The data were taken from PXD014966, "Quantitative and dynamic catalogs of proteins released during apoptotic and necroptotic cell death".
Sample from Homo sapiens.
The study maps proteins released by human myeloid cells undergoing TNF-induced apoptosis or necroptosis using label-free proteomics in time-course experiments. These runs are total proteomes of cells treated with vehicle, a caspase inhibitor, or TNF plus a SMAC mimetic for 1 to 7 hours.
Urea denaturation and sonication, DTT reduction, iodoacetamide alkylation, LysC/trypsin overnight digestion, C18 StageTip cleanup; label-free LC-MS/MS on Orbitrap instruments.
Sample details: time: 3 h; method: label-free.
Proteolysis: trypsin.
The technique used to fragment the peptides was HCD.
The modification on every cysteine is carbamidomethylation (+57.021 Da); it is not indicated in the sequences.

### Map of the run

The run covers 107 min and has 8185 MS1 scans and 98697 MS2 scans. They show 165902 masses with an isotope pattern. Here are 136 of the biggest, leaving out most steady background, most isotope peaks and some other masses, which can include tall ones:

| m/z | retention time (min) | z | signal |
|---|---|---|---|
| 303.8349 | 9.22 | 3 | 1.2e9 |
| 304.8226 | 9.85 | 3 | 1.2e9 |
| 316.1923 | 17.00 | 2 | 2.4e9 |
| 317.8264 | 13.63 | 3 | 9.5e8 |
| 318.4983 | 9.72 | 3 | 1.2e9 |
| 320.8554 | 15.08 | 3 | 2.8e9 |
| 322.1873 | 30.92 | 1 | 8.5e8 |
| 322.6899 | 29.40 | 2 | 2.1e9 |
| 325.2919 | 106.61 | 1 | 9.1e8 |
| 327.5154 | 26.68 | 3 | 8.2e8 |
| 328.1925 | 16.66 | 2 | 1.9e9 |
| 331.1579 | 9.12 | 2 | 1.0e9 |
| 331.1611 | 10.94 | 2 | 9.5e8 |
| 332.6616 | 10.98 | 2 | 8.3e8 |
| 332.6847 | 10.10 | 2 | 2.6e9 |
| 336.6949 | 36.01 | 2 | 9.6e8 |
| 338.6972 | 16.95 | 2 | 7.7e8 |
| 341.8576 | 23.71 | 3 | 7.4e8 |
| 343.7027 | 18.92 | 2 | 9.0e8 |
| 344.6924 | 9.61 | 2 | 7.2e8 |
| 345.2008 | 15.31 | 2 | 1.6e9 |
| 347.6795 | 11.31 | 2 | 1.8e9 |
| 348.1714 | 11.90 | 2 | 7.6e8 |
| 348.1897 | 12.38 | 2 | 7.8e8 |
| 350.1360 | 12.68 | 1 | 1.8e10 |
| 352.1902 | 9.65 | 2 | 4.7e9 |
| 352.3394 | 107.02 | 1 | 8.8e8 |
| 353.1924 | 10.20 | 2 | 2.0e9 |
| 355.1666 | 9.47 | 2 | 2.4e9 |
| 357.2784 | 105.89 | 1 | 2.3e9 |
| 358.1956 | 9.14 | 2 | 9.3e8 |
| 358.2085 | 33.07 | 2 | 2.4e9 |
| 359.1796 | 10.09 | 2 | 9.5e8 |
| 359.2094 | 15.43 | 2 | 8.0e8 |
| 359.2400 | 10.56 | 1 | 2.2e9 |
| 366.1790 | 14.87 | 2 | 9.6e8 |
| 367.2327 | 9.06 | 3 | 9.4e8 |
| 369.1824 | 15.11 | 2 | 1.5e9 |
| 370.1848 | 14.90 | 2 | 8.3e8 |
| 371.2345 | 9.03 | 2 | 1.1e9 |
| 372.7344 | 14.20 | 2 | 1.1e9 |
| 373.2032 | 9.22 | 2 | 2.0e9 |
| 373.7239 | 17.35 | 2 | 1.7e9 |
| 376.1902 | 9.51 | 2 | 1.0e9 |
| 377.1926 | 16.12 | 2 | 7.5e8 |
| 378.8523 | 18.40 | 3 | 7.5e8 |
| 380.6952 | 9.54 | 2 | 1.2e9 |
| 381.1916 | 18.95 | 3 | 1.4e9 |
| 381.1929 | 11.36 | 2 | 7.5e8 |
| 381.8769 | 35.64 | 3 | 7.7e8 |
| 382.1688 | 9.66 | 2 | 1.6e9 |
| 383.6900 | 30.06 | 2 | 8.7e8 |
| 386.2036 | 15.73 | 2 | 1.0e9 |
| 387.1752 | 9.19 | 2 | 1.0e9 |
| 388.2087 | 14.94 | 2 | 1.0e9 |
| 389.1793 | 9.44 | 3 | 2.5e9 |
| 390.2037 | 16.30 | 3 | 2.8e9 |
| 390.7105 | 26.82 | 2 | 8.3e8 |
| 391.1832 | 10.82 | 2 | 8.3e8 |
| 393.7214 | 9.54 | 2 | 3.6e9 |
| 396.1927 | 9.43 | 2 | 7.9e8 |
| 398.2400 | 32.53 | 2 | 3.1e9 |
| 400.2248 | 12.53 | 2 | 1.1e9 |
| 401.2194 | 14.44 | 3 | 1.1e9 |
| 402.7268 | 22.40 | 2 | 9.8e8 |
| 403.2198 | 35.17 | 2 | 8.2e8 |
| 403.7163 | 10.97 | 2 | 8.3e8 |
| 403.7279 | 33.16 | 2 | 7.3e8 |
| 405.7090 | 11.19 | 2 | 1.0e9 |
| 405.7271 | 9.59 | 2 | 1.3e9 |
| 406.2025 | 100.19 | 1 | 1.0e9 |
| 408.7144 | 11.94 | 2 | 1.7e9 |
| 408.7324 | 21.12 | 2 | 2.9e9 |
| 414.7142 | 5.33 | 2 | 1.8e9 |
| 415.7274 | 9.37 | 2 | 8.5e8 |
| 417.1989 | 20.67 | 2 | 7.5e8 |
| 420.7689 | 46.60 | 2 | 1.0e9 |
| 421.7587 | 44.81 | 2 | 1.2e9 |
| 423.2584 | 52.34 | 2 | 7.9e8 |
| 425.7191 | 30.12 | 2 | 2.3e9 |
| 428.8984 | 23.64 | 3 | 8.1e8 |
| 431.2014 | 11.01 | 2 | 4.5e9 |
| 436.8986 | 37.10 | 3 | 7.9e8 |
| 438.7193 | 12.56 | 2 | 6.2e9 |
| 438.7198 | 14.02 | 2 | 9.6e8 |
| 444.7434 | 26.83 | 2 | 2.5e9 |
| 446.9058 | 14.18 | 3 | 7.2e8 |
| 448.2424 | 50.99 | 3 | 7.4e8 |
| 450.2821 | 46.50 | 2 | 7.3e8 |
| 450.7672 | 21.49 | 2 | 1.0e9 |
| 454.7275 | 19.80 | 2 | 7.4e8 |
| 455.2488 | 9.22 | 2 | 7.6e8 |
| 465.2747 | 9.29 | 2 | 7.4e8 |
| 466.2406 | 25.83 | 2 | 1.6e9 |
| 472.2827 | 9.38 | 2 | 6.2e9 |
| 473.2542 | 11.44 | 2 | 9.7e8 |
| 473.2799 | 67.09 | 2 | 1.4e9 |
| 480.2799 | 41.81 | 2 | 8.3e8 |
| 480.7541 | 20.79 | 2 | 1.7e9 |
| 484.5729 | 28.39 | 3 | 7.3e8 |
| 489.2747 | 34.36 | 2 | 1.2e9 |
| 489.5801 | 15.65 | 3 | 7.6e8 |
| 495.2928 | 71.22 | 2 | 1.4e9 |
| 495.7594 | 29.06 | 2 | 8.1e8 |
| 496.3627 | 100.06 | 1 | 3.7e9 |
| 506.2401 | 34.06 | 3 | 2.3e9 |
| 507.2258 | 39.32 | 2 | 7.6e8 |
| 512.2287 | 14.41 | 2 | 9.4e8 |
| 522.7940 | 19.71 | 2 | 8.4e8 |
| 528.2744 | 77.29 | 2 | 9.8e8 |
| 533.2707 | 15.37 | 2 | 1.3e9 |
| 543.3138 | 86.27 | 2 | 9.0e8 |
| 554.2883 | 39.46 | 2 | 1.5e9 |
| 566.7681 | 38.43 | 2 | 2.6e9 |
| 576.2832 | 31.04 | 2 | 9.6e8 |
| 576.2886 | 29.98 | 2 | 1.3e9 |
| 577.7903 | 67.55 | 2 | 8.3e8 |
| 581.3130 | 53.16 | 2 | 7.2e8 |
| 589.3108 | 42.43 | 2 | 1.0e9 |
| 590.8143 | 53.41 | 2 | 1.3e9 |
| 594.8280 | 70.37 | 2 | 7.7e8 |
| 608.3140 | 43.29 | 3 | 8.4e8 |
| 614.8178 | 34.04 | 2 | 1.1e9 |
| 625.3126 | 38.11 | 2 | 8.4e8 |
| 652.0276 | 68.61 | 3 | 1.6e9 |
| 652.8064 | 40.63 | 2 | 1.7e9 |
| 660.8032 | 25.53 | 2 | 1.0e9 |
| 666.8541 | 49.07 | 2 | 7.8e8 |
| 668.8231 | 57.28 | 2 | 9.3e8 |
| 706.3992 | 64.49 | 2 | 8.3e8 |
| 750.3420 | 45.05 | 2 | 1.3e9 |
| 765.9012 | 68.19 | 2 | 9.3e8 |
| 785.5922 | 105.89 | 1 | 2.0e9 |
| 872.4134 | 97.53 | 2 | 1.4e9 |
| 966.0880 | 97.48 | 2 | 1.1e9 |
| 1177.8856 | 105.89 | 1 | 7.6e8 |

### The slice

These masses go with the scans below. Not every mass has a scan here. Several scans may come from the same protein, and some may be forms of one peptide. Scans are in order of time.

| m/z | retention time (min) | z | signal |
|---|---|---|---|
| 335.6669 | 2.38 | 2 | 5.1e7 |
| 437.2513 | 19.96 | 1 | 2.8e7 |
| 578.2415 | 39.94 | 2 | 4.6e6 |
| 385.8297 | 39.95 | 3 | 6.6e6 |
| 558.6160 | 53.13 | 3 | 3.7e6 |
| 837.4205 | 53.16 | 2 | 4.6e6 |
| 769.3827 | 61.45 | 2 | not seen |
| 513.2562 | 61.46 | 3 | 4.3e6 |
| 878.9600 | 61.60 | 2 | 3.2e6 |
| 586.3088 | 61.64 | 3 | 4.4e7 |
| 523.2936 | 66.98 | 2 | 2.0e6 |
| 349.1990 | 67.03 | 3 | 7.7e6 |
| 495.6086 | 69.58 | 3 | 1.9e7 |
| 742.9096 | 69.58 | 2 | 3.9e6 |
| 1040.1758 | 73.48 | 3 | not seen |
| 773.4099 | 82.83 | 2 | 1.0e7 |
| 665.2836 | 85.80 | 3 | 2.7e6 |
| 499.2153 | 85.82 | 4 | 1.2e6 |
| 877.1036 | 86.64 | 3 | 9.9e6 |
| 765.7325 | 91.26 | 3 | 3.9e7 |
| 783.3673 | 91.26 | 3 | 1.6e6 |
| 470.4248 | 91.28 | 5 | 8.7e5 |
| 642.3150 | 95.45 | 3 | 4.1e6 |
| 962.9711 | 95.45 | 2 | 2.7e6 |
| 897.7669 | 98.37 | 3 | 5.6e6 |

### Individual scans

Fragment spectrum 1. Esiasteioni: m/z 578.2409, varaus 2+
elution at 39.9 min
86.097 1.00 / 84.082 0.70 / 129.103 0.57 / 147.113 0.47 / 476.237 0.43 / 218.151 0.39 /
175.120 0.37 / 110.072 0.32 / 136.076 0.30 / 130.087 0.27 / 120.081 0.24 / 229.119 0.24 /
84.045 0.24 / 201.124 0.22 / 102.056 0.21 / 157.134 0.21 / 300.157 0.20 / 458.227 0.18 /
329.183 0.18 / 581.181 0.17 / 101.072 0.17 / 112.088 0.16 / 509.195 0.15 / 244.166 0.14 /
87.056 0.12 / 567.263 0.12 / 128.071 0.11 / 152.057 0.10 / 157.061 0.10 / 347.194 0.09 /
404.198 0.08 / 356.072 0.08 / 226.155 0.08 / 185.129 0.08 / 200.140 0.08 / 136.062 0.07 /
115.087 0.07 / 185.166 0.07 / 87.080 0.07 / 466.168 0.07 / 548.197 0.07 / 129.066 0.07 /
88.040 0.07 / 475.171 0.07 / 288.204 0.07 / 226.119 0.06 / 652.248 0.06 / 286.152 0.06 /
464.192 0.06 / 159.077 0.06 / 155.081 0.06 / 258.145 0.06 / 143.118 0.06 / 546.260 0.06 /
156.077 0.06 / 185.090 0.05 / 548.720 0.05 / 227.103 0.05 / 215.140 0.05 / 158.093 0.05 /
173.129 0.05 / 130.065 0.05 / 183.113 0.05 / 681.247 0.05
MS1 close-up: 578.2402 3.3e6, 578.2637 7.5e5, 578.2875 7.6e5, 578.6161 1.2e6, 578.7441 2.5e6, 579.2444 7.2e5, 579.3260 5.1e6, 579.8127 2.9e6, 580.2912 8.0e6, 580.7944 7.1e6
Top candidate: VEAIDVEEAK plus an iron(III) ion in place of three protons (+52.911 Da), site not determined
Confidence: 90%
Source protein: DNA replication licensing factor MCM4 (MCM4, P33991)
Peak assignments: 84.045 = imm(E-H2O); 84.082 = imm(K-NH3); 86.097 = imm(L/I); 102.056 = imm(E); 129.103 = y1-H2O; 130.087 = y1-NH3; 147.113 = y1; 200.140 = y2-H2O; 201.124 = a2; 218.151 = y2; 229.119 = b2; 300.157 = b3; 329.183 = y3-H2O; 347.194 = y3; 458.227 = y4-H2O; 464.192 = y8++; 476.237 = y4; 581.181 = b5

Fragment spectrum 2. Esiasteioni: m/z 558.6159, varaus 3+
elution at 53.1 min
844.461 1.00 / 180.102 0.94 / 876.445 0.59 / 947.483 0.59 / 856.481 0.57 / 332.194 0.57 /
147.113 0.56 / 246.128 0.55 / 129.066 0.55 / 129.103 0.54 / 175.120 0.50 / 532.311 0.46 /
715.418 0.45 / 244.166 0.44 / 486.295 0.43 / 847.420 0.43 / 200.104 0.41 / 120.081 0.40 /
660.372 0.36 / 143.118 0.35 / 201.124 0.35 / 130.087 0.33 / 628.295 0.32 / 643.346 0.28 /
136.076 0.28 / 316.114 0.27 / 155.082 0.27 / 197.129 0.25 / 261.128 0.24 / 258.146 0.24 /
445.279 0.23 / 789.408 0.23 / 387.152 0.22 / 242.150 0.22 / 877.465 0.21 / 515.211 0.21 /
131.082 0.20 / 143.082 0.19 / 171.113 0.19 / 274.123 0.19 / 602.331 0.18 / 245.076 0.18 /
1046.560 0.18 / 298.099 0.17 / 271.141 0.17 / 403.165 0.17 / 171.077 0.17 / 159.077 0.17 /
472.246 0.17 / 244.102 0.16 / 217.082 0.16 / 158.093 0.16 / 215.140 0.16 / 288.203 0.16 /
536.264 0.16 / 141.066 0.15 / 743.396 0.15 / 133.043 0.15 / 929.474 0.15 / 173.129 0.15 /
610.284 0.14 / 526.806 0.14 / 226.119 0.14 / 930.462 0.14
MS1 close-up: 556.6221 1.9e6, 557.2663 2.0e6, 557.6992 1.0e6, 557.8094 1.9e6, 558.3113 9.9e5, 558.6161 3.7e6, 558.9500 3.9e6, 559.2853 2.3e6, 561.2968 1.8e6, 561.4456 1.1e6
Top candidate: GAAAEDIVASEQSLGQK
Confidence: 99%
Source protein: DNA replication licensing factor MCM4 (MCM4, P33991)
Peak assignments: 129.066 = b2; 129.103 = y1-H2O; 130.087 = y1-NH3; 147.113 = y1; 200.104 = b3; 258.146 = y2-NH3; 271.141 = b4; 316.114 = AED internal; 332.194 = y3; 387.152 = AAED internal; 445.279 = y4; 515.211 = b6; 532.311 = y5; 610.284 = b7-H2O; 628.295 = b7; 643.346 = y6-NH3; 660.372 = y6; 789.408 = y7; 876.445 = y8; 929.474 = y9-H2O; 930.462 = y9-NH3; 947.483 = y9; 1046.560 = y10

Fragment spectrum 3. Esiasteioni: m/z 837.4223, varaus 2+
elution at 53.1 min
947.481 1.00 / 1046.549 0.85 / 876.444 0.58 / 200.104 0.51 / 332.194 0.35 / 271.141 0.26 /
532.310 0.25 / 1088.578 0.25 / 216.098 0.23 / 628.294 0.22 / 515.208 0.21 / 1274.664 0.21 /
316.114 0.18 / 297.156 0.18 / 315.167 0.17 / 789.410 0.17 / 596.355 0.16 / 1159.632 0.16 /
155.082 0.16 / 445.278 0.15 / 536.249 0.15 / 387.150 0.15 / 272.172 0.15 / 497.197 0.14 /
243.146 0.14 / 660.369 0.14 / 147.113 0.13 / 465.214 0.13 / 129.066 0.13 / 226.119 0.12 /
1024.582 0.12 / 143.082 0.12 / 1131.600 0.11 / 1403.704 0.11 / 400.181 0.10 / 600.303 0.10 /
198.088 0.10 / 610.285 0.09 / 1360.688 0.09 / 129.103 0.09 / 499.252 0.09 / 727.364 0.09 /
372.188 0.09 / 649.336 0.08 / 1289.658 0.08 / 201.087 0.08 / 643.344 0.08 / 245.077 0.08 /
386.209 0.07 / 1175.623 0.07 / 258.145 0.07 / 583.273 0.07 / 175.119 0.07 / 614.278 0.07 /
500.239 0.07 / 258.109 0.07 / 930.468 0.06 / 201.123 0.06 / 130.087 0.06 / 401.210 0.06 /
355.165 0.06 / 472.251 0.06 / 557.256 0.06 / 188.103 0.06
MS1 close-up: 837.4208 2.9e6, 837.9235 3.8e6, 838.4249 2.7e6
Same neutral mass as scan 2, at another charge and at about the same time. The peaks in common include that scan's y3, y4, y5, y6, y7, y8, y9 and y10.
Top candidate: GAAAEDIVASEQSLGQK
Confidence: 99%
Source protein: DNA replication licensing factor MCM4 (MCM4, P33991)
Peak assignments: 129.066 = b2; 129.103 = y1-H2O; 130.087 = y1-NH3; 143.082 = AA internal; 147.113 = y1; 188.103 = QS-CO internal; 198.088 = QS-H2O internal; 200.104 = b3; 201.087 = AE internal; 201.123 = SL internal; 216.098 = QS internal; 243.146 = a4; 245.077 = ED internal; 258.109 = EQ internal; 258.145 = y2-NH3; 271.141 = b4; 315.167 = y3-NH3; 316.114 = AED internal; 332.194 = y3; 372.188 = a5; 387.150 = AAED internal; 400.181 = b5; 445.278 = y4; 497.197 = b6-H2O; 515.208 = b6; 532.310 = y5; 600.303 = a7; 610.285 = b7-H2O; 628.294 = b7; 643.344 = y6-NH3; 660.369 = y6; 727.364 = b8; 789.410 = y7; 876.444 = y8; 947.481 = y9; 1046.549 = y10; 1159.632 = y11; 1274.664 = y12; 1403.704 = y13

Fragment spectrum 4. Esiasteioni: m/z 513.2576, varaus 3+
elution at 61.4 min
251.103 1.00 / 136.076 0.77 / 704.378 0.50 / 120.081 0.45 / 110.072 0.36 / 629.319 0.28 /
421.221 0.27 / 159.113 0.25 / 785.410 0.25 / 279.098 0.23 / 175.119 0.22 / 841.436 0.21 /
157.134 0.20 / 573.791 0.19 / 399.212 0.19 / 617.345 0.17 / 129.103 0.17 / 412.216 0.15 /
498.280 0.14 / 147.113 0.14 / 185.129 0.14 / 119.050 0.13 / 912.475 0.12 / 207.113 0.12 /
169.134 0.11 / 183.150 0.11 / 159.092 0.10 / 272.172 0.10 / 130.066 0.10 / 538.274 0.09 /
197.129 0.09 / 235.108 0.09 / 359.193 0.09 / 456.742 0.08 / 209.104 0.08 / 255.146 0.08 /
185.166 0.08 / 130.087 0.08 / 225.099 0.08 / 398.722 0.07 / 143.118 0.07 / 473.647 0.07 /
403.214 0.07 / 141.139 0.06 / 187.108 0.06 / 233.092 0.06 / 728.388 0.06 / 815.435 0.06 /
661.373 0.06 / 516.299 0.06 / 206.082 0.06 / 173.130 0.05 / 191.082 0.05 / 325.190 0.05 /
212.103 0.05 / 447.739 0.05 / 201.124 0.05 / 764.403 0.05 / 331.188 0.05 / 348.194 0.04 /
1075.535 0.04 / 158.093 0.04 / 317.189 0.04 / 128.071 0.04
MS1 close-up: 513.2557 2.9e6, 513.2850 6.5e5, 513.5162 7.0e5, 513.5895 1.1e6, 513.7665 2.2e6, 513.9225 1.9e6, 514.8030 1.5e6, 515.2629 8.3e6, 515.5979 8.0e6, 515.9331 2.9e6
Top candidate: DYIAYAHSTIMPR
Confidence: 90%
Source protein: DNA replication licensing factor MCM4 (MCM4, P33991)
Peak assignments: 110.072 = imm(H); 136.076 = imm(Y); 157.134 = IA-CO internal; 158.093 = y1-NH3; 175.119 = y1; 185.129 = IA internal; 207.113 = AY-CO internal; 209.104 = AH internal; 225.099 = HS internal; 235.108 = AY internal; 251.103 = a2; 255.146 = y2-NH3; 272.172 = y2; 279.098 = b2; 348.194 = YIA internal; 403.214 = y3; 412.216 = y7-H2O++; 421.221 = y7++; 447.739 = y8-H2O++; 456.742 = y8++; 516.299 = y4; 538.274 = y9++; 573.791 = y10++; 617.345 = y5; 704.378 = y6; 841.436 = y7; 912.475 = y8; 1075.535 = y9

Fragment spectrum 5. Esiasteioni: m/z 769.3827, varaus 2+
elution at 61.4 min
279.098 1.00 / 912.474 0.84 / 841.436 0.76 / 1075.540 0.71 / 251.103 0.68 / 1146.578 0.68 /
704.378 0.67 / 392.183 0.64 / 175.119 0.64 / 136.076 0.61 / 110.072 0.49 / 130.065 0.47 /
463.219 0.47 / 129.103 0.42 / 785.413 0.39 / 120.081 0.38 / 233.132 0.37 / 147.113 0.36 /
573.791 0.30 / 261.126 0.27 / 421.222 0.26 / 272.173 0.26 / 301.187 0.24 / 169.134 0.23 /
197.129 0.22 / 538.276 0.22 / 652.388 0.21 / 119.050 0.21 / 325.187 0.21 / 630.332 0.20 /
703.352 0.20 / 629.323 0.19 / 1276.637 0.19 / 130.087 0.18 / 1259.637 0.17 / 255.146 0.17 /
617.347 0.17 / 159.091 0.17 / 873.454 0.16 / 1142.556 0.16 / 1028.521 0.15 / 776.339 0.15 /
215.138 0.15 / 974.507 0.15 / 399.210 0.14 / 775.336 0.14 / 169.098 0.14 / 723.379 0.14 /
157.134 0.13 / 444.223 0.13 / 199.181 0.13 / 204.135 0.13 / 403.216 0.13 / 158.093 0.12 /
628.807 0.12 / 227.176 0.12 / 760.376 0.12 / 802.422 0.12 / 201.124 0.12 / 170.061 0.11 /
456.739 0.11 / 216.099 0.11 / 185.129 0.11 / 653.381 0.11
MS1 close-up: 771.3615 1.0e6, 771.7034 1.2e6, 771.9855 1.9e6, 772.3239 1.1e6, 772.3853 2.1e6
Same neutral mass as scan 4, at another charge and at about the same time. The peaks in common include scan 4's y6, y7, y7++, y8, y8++, y9, y9++ and y10++.
Top candidate: DYIAYAHSTIMPR
Confidence: 90%
Source protein: DNA replication licensing factor MCM4 (MCM4, P33991)
Peak assignments: 110.072 = imm(H); 136.076 = imm(Y); 157.134 = IA-CO internal; 158.093 = y1-NH3; 175.119 = y1; 185.129 = IA internal; 197.129 = TI-H2O internal; 215.138 = TI internal; 251.103 = a2; 255.146 = y2-NH3; 272.173 = y2; 279.098 = b2; 392.183 = b3; 403.216 = y3; 421.222 = y7++; 456.739 = y8++; 463.219 = b4; 538.276 = y9++; 573.791 = y10++; 617.347 = y5; 630.332 = y11++; 703.352 = y12-NH3++; 704.378 = y6; 760.376 = parent-H2O++; 841.436 = y7; 912.474 = y8; 1075.540 = y9; 1146.578 = y10

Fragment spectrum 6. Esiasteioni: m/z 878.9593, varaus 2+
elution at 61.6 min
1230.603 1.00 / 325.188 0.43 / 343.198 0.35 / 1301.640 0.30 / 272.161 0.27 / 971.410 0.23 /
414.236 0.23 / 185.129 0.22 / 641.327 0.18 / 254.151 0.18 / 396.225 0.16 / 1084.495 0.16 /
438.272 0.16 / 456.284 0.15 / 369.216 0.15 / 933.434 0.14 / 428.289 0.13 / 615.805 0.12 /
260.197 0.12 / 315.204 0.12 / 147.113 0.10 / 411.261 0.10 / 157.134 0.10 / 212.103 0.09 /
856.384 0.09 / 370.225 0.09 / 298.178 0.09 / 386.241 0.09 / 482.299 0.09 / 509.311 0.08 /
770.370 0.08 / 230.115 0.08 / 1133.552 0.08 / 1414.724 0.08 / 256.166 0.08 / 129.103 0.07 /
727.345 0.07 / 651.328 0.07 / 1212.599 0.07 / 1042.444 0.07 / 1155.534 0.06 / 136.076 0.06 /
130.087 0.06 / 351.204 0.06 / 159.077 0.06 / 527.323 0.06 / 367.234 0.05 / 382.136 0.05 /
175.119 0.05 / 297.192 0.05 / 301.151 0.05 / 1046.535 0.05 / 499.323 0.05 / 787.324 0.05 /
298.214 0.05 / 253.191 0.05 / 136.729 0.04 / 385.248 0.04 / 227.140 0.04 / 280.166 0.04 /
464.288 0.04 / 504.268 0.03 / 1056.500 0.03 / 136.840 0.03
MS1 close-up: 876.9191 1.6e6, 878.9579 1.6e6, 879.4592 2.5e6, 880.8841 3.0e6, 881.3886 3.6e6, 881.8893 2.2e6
Top candidate: LASALAPSIYEHEDIK
Confidence: 99%
Source protein: DNA replication licensing factor MCM4 (MCM4, P33991)
Peak assignments: 129.103 = y1-H2O; 130.087 = y1-NH3; 136.076 = imm(Y); 147.113 = y1; 157.134 = a2; 159.077 = AS internal; 185.129 = b2; 212.103 = ASA-H2O internal; 230.115 = ASA internal; 254.151 = b3-H2O; 256.166 = ALA internal; 260.197 = y2; 272.161 = b3; 280.166 = PSI-H2O internal; 298.178 = PSI internal; 315.204 = a4; 325.188 = b4-H2O; 343.198 = b4; 369.216 = LAPS internal; 382.136 = HED internal; 428.289 = a5; 438.272 = b5-H2O; 456.284 = b5; 499.323 = a6; 504.268 = y4; 509.311 = b6-H2O; 527.323 = b6; 615.805 = y10++; 641.327 = y5; 651.328 = y11++; 727.345 = PSIYEH internal; 770.370 = y6; 933.434 = y7; 1133.552 = y9; 1212.599 = y10-H2O; 1230.603 = y10; 1301.640 = y11; 1414.724 = y12

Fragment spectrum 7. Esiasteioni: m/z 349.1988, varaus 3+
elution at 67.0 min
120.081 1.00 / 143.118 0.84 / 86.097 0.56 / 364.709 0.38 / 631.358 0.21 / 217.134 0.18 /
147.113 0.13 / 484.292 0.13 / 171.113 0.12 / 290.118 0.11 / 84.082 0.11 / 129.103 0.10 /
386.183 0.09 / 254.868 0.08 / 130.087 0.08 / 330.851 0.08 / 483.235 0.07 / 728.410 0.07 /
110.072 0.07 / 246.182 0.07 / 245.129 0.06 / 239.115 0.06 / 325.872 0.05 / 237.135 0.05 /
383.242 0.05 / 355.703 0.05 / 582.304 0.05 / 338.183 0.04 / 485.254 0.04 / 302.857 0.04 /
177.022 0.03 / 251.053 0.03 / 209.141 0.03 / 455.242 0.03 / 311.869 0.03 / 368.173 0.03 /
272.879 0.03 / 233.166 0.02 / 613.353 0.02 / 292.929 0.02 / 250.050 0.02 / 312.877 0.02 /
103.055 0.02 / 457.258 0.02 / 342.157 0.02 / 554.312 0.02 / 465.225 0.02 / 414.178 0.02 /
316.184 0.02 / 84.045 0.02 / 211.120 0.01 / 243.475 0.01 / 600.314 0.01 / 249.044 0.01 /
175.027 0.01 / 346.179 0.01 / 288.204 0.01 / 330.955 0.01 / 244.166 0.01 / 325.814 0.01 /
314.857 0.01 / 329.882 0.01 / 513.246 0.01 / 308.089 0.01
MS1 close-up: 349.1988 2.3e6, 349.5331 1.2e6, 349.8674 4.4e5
Top candidate: GLFPFTHVK
Confidence: 99%
Source protein: Crk-like protein (CRKL, P46109)
Peak assignments: 84.082 = imm(K-NH3); 86.097 = imm(L/I); 110.072 = imm(H); 120.081 = imm(F); 129.103 = y1-H2O; 130.087 = y1-NH3; 143.118 = a2; 147.113 = y1; 171.113 = b2; 209.141 = HV-CO internal; 211.120 = TH-CO internal; 217.134 = FP-CO internal; 237.135 = HV internal; 239.115 = TH internal; 243.475 = y6+++; 245.129 = FP internal; 246.182 = y2; 316.184 = y5++; 338.183 = THV internal; 346.179 = PFT internal; 355.703 = y6-H2O++; 364.709 = y6++; 368.173 = FTH-H2O internal; 383.242 = y3; 386.183 = FTH internal; 483.235 = PFTH internal; 484.292 = y4; 485.254 = FTHV internal; 582.304 = PFTHV internal; 613.353 = y5-H2O; 631.358 = y5; 728.410 = y6

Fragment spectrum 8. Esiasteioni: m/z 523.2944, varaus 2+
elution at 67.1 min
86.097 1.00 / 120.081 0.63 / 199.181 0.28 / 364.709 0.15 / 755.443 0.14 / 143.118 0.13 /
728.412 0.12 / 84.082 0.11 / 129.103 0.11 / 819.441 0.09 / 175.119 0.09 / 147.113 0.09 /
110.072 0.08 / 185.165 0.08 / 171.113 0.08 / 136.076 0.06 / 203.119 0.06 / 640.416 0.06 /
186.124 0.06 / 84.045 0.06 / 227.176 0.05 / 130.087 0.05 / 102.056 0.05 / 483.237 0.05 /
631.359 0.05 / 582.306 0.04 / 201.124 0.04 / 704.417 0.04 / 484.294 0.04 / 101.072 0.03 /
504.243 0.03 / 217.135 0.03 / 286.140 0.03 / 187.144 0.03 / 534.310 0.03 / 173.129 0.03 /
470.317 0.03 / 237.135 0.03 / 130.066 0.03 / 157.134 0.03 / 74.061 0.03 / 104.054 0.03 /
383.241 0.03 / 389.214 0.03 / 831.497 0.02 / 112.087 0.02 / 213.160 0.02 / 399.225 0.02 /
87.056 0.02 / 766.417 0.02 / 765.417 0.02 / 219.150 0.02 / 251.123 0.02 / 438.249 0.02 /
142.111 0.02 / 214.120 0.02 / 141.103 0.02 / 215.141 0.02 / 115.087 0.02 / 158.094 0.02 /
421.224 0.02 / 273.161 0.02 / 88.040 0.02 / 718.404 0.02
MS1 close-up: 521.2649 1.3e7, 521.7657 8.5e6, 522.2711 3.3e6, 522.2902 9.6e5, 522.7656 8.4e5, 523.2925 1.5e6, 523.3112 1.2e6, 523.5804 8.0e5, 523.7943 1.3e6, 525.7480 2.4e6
Same neutral mass as scan 7, in a different charge state and at about the same time. Shared peaks include that scan's b2, y1, y3, y4, y5, y6 and y6++.
Top candidate: GLFPFTHVK
Confidence: 99%
Source protein: Crk-like protein (CRKL, P46109)
Peak assignments: 74.061 = imm(T); 84.082 = imm(K-NH3); 86.097 = imm(L/I); 110.072 = imm(H); 120.081 = imm(F); 129.103 = y1-H2O; 130.087 = y1-NH3; 143.118 = a2; 147.113 = y1; 171.113 = b2; 237.135 = HV internal; 364.709 = y6++; 383.241 = y3; 483.237 = PFTH internal; 484.294 = y4; 582.306 = PFTHV internal; 631.359 = y5; 728.412 = y6

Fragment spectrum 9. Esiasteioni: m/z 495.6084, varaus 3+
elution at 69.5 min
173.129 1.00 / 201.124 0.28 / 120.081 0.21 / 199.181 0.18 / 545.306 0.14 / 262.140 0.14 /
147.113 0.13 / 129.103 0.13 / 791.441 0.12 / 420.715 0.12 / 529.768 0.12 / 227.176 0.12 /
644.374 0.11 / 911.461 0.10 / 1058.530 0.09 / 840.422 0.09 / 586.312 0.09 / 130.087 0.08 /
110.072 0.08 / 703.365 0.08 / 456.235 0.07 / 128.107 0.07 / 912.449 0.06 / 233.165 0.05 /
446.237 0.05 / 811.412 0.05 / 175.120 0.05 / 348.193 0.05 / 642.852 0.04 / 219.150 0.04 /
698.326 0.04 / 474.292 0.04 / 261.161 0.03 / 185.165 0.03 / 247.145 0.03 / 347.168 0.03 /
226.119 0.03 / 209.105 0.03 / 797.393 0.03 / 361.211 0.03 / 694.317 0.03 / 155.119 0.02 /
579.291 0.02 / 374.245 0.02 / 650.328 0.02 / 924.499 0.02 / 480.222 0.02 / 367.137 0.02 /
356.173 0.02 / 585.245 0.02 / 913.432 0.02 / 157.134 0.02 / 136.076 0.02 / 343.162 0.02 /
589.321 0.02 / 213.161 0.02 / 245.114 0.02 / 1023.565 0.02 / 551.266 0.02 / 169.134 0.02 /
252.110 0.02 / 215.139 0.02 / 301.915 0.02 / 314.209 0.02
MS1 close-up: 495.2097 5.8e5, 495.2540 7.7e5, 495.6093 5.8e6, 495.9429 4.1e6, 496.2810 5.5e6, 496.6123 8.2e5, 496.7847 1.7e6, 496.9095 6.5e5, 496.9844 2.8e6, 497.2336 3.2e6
Top candidate: TVILFAHNDLVDK
Confidence: 99%
Source protein: DNA replication licensing factor MCM4 (MCM4, P33991)
Peak assignments: 110.072 = imm(H); 120.081 = imm(F); 129.103 = y1-H2O; 130.087 = y1-NH3; 147.113 = y1; 173.129 = a2; 185.165 = VI-CO internal; 199.181 = IL-CO internal; 201.124 = b2; 209.105 = AH internal; 213.161 = VI internal; 227.176 = IL internal; 233.165 = LF-CO internal; 245.114 = y2-NH3; 252.110 = HN internal; 261.161 = LF internal; 262.140 = y2; 314.209 = b3; 343.162 = NDL internal; 356.173 = FAH internal; 361.211 = y3; 367.137 = HND internal; 374.245 = ILF internal; 420.715 = y7++; 456.235 = y8++; 474.292 = y4; 480.222 = HNDL internal; 529.768 = y9++; 586.312 = y10++; 589.321 = y5; 642.852 = y11++; 703.365 = y6; 840.422 = y7; 911.461 = y8; 1058.530 = y9

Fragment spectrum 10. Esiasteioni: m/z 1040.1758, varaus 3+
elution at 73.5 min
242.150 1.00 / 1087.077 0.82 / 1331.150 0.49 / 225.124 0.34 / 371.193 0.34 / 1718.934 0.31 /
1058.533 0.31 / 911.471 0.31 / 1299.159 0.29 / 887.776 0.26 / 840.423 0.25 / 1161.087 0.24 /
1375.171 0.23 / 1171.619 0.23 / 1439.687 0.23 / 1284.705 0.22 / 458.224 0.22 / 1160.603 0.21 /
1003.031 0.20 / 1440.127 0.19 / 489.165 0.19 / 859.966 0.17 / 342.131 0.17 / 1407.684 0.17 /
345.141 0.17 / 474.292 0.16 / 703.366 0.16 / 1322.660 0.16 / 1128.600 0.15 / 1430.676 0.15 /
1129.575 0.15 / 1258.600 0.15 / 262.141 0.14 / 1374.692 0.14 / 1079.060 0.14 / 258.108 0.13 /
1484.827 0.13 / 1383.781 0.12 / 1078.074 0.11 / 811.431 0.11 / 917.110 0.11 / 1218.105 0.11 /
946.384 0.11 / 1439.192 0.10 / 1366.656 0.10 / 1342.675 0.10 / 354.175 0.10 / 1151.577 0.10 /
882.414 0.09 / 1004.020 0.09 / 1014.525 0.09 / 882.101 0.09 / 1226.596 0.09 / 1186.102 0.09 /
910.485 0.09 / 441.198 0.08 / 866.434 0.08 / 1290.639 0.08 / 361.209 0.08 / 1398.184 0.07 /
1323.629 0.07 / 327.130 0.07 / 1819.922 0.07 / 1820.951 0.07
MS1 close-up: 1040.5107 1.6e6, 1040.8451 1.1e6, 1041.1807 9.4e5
Relative to scan 9, the neutral mass is about 1633.70 Da heavier. Shared peaks include that scan's y2, y3, y4, y6, y7, y8 and y9.
Top candidate: LQESPEDM[+15.9949]PAGQTPHTVILFAHNDLVDK
Confidence: 99%
Source protein: DNA replication licensing factor MCM4 (MCM4, P33991)
Peak assignments: 225.124 = b2-NH3; 242.150 = b2; 258.108 = QE internal; 262.141 = y2; 327.130 = QES-H2O internal; 342.131 = PED internal; 345.141 = QES internal; 361.209 = y3; 371.193 = b3; 441.198 = b4-NH3; 458.224 = b4; 474.292 = y4; 489.165 = PEDM[+15.9949] internal; 703.366 = y6; 811.431 = y14++; 840.423 = y7; 859.966 = y15++; 910.485 = y16++; 911.471 = y8; 946.384 = b8; 1003.031 = y18++; 1058.533 = y9; 1078.074 = y20-H2O++; 1087.077 = y20++; 1128.600 = y21-CH4SO++; 1151.577 = y21-H2O++; 1160.603 = y21++; 1171.619 = y10; 1186.102 = y22-CH4SO++; 1218.105 = y22++; 1284.705 = y11; 1299.159 = y24-CH4SO++; 1322.660 = y24-NH3++; 1331.150 = y24++; 1342.675 = y25-CH4SO++; 1374.692 = y25++; 1383.781 = y12; 1430.676 = y26-NH3++; 1439.192 = y26++; 1439.687 = y26++ isotope; 1484.827 = y13; 1718.934 = y15

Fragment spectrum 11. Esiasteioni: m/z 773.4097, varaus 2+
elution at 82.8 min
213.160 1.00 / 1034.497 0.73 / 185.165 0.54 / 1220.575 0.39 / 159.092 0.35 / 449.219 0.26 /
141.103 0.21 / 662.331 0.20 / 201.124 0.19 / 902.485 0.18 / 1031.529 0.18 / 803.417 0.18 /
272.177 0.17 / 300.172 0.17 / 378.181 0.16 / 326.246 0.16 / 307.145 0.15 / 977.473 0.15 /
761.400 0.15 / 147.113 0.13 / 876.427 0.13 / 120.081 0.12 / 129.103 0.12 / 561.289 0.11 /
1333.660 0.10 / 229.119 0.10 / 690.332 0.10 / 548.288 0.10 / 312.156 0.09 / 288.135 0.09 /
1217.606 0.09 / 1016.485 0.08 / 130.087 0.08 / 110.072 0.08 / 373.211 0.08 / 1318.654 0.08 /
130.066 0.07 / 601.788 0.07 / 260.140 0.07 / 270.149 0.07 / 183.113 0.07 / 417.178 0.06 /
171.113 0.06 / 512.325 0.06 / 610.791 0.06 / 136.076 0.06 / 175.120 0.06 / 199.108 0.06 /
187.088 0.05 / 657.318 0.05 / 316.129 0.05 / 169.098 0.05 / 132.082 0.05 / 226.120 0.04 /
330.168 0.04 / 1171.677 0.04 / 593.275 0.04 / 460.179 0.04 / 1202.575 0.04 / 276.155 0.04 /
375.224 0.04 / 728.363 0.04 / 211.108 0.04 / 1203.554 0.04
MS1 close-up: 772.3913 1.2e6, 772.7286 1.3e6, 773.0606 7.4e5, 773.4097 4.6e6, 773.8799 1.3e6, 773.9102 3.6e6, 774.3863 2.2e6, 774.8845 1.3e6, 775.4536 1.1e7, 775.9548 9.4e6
Top candidate: LVIWGTDVNVAACK
Confidence: 99%
Source protein: DNA replication licensing factor MCM4 (MCM4, P33991)
Peak assignments: 129.103 = y1-H2O; 130.087 = y1-NH3; 147.113 = y1; 159.092 = imm(W); 171.113 = VA internal; 185.165 = a2; 213.160 = b2; 272.177 = IW-CO internal; 300.172 = IW internal; 307.145 = y2; 326.246 = b3; 378.181 = y3; 449.219 = y4; 512.325 = b4; 548.288 = y5; 601.788 = y11-H2O++; 610.791 = y11++; 662.331 = y6; 761.400 = y7; 876.427 = y8; 977.473 = y9; 1016.485 = y10-H2O; 1034.497 = y10; 1202.575 = y11-H2O; 1203.554 = y11-NH3; 1220.575 = y11; 1333.660 = y12
Further peaks fit a co-eluting peptide: EVTWEVLEGEVEK/2 at m/z 773.88, with 229.119 = b2; 276.155 = y2; 330.168 = b3; 375.224 = y3; 561.289 = y5; 690.332 = y6; 803.417 = y7; 902.485 = y8; 1031.529 = y9; 1217.606 = y10; 1318.654 = y11

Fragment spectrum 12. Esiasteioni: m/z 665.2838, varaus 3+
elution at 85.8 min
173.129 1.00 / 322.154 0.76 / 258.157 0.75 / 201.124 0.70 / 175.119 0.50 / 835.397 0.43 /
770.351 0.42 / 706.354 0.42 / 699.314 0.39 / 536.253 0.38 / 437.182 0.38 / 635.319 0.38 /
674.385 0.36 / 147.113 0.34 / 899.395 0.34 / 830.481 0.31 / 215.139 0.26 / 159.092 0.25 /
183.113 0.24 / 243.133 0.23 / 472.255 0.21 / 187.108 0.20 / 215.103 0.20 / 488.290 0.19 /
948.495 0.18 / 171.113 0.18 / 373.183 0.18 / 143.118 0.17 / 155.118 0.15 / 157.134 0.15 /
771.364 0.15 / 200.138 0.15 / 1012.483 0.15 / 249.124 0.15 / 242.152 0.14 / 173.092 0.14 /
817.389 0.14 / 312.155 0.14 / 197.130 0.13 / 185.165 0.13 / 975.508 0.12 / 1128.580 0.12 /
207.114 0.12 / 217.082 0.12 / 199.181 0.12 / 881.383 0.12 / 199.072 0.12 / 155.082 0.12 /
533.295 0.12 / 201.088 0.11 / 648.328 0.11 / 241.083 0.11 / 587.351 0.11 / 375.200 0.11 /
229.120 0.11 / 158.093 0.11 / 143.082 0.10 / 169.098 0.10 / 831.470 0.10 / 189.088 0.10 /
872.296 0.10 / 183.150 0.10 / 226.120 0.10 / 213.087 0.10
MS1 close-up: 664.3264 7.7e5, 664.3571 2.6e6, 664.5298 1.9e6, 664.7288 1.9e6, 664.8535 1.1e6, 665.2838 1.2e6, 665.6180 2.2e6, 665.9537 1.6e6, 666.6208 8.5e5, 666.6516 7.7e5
Top candidate: LSEEASQALIEAYVDM[+15.9949]R, carrying an iron(III) ion in place of three protons (+52.911 Da) at an undetermined site
Confidence: 90%
Source protein: DNA replication licensing factor MCM4 (MCM4, P33991)
Peak assignments: 158.093 = y1-NH3; 173.092 = EA-CO internal; 173.129 = a2; 175.119 = y1; 183.113 = b2-H2O; 187.108 = VD-CO internal; 189.088 = SE-CO internal; 199.072 = SE-H2O internal; 201.088 = EA internal; 201.124 = b2; 215.103 = VD internal; 215.139 = IE-CO internal; 217.082 = SE internal; 243.133 = IE internal; 258.157 = y2-CH4SO; 312.155 = b3-H2O; 322.154 = y2; 373.183 = y3-CH4SO; 437.182 = y3; 472.255 = y4-CH4SO; 536.253 = y4; 635.319 = y5-CH4SO; 699.314 = y5; 706.354 = y12++; 770.351 = y6; 835.397 = y7-CH4SO; 881.383 = y7-H2O; 899.395 = y7; 1012.483 = y8

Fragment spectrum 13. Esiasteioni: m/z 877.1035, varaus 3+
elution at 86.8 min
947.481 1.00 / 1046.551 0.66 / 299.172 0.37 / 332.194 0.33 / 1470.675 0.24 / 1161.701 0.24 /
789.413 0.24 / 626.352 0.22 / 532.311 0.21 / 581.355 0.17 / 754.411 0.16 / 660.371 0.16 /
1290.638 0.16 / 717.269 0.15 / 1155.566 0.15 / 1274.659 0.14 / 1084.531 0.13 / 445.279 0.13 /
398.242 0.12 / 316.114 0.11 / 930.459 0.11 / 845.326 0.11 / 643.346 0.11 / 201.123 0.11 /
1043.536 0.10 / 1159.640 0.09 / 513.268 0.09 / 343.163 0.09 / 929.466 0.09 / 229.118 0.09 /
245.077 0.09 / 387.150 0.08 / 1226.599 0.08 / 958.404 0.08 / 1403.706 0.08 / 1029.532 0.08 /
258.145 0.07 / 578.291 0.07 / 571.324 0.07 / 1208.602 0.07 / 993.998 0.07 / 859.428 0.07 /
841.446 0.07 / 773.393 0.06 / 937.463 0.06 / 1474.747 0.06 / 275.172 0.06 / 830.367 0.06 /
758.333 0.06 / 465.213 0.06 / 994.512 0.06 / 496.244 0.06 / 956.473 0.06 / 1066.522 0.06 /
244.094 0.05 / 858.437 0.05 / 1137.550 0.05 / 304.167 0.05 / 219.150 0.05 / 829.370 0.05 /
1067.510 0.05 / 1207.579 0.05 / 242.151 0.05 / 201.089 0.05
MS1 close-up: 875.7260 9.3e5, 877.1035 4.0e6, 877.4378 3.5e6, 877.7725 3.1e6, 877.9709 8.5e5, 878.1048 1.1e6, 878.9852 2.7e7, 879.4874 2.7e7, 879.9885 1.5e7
Relative to scan 3, this peptide measures about 955.46 Da heavier. The peaks in common include that scan's y5, y6, y7, y9, y10, y11, y12 and y13. Shifted by that mass: scan 3's b2 to 1084.531 (b11 here), b3 to 1155.566 (b12 here), b4 to 1226.599 (b13 here), b6 to 1470.675 (b15 here).
Top candidate: GLQVDLQSDGAAAEDIVASEQSLGQK
Confidence: 99%
Source protein: DNA replication licensing factor MCM4 (MCM4, P33991)
Peak assignments: 201.089 = AE internal; 201.123 = SL internal; 229.118 = DL internal; 242.151 = LQ internal; 244.094 = DGA internal; 245.077 = ED internal; 258.145 = y2-NH3; 275.172 = y2; 299.172 = b3; 316.114 = AED internal; 332.194 = y3; 343.163 = QVD internal; 387.150 = AAED internal; 398.242 = b4; 445.279 = y4; 496.244 = b5-NH3; 513.268 = b5; 532.311 = y5; 626.352 = b6; 643.346 = y6-NH3; 660.371 = y6; 754.411 = b7; 773.393 = y15++; 789.413 = y7; 841.446 = b8; 858.437 = y8-H2O; 929.466 = y9-H2O; 930.459 = y9-NH3; 947.481 = y9; 956.473 = b9; 1029.532 = y10-NH3; 1046.551 = y10; 1066.522 = b11-H2O; 1067.510 = b11-NH3; 1084.531 = b11; 1137.550 = b12-H2O; 1155.566 = b12; 1159.640 = y11; 1208.602 = b13-H2O; 1226.599 = b13; 1274.659 = y12; 1403.706 = y13; 1470.675 = b15; 1474.747 = y14

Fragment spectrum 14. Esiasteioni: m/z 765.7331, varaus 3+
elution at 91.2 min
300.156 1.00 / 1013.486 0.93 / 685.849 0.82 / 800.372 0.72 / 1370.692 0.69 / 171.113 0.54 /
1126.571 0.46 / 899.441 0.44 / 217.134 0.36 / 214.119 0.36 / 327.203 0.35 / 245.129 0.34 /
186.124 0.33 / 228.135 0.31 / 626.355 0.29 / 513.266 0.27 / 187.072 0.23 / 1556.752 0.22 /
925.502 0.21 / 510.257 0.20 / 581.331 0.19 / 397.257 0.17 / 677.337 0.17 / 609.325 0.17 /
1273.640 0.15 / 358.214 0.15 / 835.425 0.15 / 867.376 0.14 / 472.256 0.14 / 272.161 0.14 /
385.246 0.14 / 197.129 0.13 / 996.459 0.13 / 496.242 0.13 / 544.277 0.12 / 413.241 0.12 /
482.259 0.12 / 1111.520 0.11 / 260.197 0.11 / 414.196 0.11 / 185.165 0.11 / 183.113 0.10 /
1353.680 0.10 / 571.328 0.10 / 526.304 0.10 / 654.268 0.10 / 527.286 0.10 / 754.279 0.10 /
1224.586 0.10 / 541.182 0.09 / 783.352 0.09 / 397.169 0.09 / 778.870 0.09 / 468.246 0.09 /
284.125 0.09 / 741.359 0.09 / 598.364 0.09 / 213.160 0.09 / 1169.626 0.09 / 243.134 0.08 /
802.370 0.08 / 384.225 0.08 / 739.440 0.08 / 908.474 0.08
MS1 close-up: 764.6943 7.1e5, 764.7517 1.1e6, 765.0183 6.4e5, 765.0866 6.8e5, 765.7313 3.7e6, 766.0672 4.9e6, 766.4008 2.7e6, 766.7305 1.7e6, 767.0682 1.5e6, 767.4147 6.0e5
Top candidate: LGEINVIGEPFLNVNCEHIK
Confidence: 99%
Source protein: DNA replication licensing factor MCM4 (MCM4, P33991)
Peak assignments: 171.113 = b2; 185.165 = VI-CO internal; 186.124 = NV-CO internal; 187.072 = GE internal; 213.160 = VI internal; 214.119 = NV internal; 217.134 = PF-CO internal; 228.135 = IN internal; 243.134 = EI internal; 245.129 = PF internal; 260.197 = y2; 272.161 = a3; 284.125 = GEP internal; 300.156 = b3; 327.203 = INV internal; 358.214 = PFL internal; 384.225 = NVIG internal; 385.246 = a4; 397.257 = y3; 413.241 = b4; 472.256 = PFLN internal; 510.257 = b5-NH3; 526.304 = y4; 527.286 = b5; 541.182 = NCEH internal; 571.328 = PFLNV internal; 609.325 = b6-NH3; 626.355 = b6; 677.337 = y11-NH3++; 685.849 = y11++; 739.440 = b7; 741.359 = y12-H2O++; 783.352 = y6-NH3; 800.372 = y6; 835.425 = y14++; 899.441 = y7; 908.474 = b9-NH3; 925.502 = b9; 996.459 = y8-NH3; 1013.486 = y8; 1126.571 = y9; 1169.626 = b11; 1273.640 = y10; 1353.680 = y11-NH3; 1370.692 = y11; 1556.752 = y13

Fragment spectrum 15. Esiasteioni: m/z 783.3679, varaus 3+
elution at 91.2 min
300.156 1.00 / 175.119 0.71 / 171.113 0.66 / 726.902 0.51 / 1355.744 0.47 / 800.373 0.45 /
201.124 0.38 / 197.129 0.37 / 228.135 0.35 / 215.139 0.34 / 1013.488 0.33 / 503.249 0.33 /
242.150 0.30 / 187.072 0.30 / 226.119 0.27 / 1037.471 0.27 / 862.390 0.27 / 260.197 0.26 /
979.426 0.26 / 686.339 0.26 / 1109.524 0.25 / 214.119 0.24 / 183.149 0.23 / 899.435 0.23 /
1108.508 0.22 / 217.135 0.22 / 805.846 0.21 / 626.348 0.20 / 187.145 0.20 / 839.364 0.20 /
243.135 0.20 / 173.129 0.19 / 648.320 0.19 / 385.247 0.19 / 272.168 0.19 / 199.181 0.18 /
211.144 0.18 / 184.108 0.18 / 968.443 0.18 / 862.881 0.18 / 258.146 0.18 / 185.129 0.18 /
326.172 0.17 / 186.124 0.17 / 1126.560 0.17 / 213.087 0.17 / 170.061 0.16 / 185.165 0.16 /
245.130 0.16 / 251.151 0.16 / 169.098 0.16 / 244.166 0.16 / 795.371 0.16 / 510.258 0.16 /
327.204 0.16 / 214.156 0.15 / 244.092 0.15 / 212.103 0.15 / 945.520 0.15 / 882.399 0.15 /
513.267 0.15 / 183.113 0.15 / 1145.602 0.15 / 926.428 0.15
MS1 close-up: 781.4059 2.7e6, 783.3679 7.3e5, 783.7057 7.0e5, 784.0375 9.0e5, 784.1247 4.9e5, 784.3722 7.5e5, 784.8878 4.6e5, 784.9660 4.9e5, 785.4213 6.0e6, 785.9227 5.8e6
Relative to scan 14, the neutral mass is about 52.90 Da heavier. The peaks in common include that scan's b2, b3, b6, y2, y6, y7, y8 and y9.
Top candidate: LGEINVIGEPFLNVNCEHIK with an iron(III) ion in place of three protons (+52.911 Da) (unlocalised)
Confidence: 90%
Source protein: DNA replication licensing factor MCM4 (MCM4, P33991)
Peak assignments: 171.113 = b2; 260.197 = y2; 300.156 = b3; 327.204 = INV internal; 510.258 = b5-NH3; 626.348 = b6; 686.339 = y5; 800.373 = y6; 882.399 = y7-NH3; 899.435 = y7; 968.443 = y16++; 1013.488 = y8; 1109.524 = y9-NH3; 1126.560 = y9

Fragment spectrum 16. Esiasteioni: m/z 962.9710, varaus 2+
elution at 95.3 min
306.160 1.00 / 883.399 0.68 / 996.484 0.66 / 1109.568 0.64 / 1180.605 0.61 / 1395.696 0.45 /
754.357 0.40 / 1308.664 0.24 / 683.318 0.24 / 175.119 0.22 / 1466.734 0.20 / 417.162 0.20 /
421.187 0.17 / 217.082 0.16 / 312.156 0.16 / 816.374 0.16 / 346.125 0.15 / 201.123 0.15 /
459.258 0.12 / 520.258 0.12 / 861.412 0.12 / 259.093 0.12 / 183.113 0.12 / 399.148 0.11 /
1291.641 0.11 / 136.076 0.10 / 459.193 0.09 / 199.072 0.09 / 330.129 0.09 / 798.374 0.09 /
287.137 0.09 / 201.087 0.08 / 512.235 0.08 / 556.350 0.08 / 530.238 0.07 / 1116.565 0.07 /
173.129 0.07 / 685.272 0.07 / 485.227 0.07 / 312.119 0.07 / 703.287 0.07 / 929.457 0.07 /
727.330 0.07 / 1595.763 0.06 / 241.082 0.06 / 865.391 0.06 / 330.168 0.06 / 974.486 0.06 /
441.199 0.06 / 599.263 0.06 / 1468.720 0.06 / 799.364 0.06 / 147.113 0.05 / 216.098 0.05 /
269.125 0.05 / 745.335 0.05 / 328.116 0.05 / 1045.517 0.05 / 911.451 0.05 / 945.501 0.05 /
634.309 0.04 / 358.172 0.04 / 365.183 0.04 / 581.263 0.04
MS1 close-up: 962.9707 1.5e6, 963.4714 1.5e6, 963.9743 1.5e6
Top candidate: LSEEASQALIEAYVDMR
Confidence: 99%
Source protein: DNA replication licensing factor MCM4 (MCM4, P33991)
Peak assignments: 136.076 = imm(Y); 173.129 = a2; 175.119 = y1; 183.113 = b2-H2O; 199.072 = SE-H2O internal; 201.087 = EA internal; 201.123 = b2; 216.098 = SQ internal; 217.082 = SE internal; 241.082 = EE-H2O internal; 259.093 = EE internal; 269.125 = ASQ-H2O internal; 287.137 = ASQ internal; 306.160 = y2; 312.119 = EEA-H2O internal; 312.156 = b3-H2O; 328.116 = SEE-H2O internal; 330.129 = EEA internal; 330.168 = b3; 346.125 = SEE internal; 358.172 = ASQA internal; 417.162 = SEEA internal; 421.187 = y3; 441.199 = b4-H2O; 512.235 = b5-H2O; 520.258 = y4; 599.263 = b6-H2O; 683.318 = y5; 727.330 = b7-H2O; 745.335 = b7; 754.357 = y6; 816.374 = b8; 865.391 = y7-H2O; 883.399 = y7; 911.451 = b9-H2O; 929.457 = b9; 996.484 = y8; 1109.568 = y9; 1180.605 = y10; 1291.641 = y11-NH3; 1308.664 = y11; 1395.696 = y12; 1466.734 = y13; 1595.763 = y14

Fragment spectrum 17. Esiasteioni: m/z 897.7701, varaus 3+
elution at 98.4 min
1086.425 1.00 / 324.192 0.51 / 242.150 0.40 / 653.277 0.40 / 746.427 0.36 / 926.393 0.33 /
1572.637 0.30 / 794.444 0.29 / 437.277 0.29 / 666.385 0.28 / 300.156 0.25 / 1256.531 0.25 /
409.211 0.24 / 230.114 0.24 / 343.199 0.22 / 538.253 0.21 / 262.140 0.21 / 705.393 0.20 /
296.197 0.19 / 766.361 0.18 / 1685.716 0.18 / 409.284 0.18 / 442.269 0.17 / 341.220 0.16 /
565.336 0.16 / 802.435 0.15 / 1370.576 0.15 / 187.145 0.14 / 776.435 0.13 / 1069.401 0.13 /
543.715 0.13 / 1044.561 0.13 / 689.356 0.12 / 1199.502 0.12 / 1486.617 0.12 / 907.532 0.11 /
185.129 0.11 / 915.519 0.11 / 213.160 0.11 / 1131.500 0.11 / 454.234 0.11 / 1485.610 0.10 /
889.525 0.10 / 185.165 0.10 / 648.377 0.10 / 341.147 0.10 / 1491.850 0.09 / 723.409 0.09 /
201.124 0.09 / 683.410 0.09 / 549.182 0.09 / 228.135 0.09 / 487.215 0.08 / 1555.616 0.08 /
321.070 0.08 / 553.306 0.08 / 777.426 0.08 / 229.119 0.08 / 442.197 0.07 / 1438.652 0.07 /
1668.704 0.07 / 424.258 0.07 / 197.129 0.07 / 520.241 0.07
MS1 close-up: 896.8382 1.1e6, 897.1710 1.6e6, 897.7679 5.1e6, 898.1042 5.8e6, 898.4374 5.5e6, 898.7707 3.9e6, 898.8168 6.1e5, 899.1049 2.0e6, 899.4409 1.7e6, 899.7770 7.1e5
Top candidate: [-17.0265]-QLVLQTGALVLSDNGICCIDEFDK
Confidence: 99%
Source protein: DNA replication licensing factor MCM4 (MCM4, P33991)
Peak assignments: 185.129 = AL internal; 185.165 = LV-CO internal; 197.129 = a2; 201.124 = LS internal; 213.160 = LV internal; 229.119 = ID internal; 230.114 = QT internal; 242.150 = LQ internal; 262.140 = y2; 296.197 = a3; 321.070 = CC internal; 324.192 = b3; 341.220 = VLQ internal; 343.199 = LQT internal; 409.211 = y3; 409.284 = a4; 437.277 = b4; 442.269 = VLQT internal; 520.241 = y4-H2O; 538.253 = y4; 543.715 = y8++; 549.182 = CCID internal; 565.336 = b5; 648.377 = b6-H2O; 653.277 = y5; 666.385 = b6; 705.393 = b7-H2O; 723.409 = b7; 766.361 = y6; 776.435 = b8-H2O; 794.444 = b8; 889.525 = b9-H2O; 907.532 = b9; 926.393 = y7; 1069.401 = y8-NH3; 1086.425 = y8; 1199.502 = y9; 1256.531 = y10; 1370.576 = y11; 1485.610 = y12; 1486.617 = y12 isotope; 1555.616 = y13-NH3; 1572.637 = y13; 1668.704 = y14-NH3; 1685.716 = y14

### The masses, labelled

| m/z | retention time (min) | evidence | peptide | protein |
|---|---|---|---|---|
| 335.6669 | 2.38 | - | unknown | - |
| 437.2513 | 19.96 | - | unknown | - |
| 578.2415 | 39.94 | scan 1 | VEAIDVEEAK and an iron(III) ion in place of three protons (+52.911 Da), position not fixed by the fragments | MCM4 |
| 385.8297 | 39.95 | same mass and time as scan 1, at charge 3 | VEAIDVEEAK, carrying an iron(III) ion in place of three protons (+52.911 Da) at an undetermined site | MCM4 |
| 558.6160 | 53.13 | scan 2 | GAAAEDIVASEQSLGQK | MCM4 |
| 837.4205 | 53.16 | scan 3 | GAAAEDIVASEQSLGQK | MCM4 |
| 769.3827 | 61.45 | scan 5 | DYIAYAHSTIMPR | MCM4 |
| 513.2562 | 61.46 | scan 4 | DYIAYAHSTIMPR | MCM4 |
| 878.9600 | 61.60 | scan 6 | LASALAPSIYEHEDIK | MCM4 |
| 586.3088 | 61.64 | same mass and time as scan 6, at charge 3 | LASALAPSIYEHEDIK | MCM4 |
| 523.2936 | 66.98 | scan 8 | GLFPFTHVK | CRKL |
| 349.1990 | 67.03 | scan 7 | GLFPFTHVK | CRKL |
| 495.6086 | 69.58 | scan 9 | TVILFAHNDLVDK | MCM4 |
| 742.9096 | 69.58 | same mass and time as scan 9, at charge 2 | TVILFAHNDLVDK | MCM4 |
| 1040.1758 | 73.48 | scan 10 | LQESPEDM[+15.9949]PAGQTPHTVILFAHNDLVDK | MCM4 |
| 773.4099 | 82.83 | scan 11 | LVIWGTDVNVAACK | MCM4 |
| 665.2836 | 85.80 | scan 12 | LSEEASQALIEAYVDM[+15.9949]R with an iron(III) ion in place of three protons (+52.911 Da) (unlocalised) | MCM4 |
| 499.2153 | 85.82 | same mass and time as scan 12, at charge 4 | LSEEASQALIEAYVDM[+15.9949]R, carrying an iron(III) ion in place of three protons (+52.911 Da) at an undetermined site | MCM4 |
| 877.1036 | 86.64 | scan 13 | GLQVDLQSDGAAAEDIVASEQSLGQK | MCM4 |
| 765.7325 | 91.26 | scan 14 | LGEINVIGEPFLNVNCEHIK | MCM4 |
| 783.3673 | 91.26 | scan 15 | LGEINVIGEPFLNVNCEHIK + an iron(III) ion in place of three protons (+52.911 Da) (site open) | MCM4 |
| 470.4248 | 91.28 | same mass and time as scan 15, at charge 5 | LGEINVIGEPFLNVNCEHIK with an iron(III) ion in place of three protons (+52.911 Da) (unlocalised) | MCM4 |
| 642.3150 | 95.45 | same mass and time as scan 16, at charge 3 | LSEEASQALIEAYVDMR | MCM4 |
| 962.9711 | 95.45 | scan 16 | LSEEASQALIEAYVDMR | MCM4 |
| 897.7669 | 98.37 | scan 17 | [-17.0265]-QLVLQTGALVLSDNGICCIDEFDK | MCM4 |

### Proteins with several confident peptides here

- Scans 1, 2, 3, 4, 5, 6, 9, 10, 11, 12, 13, 14, 15, 16 and 17: 11 peptides of DNA replication licensing factor MCM4 (MCM4, P33991). These scans cover residues 124-163, 197-216, 354-381, 462-477, 555-578, 689-718 and 753-762 of its 863 residues.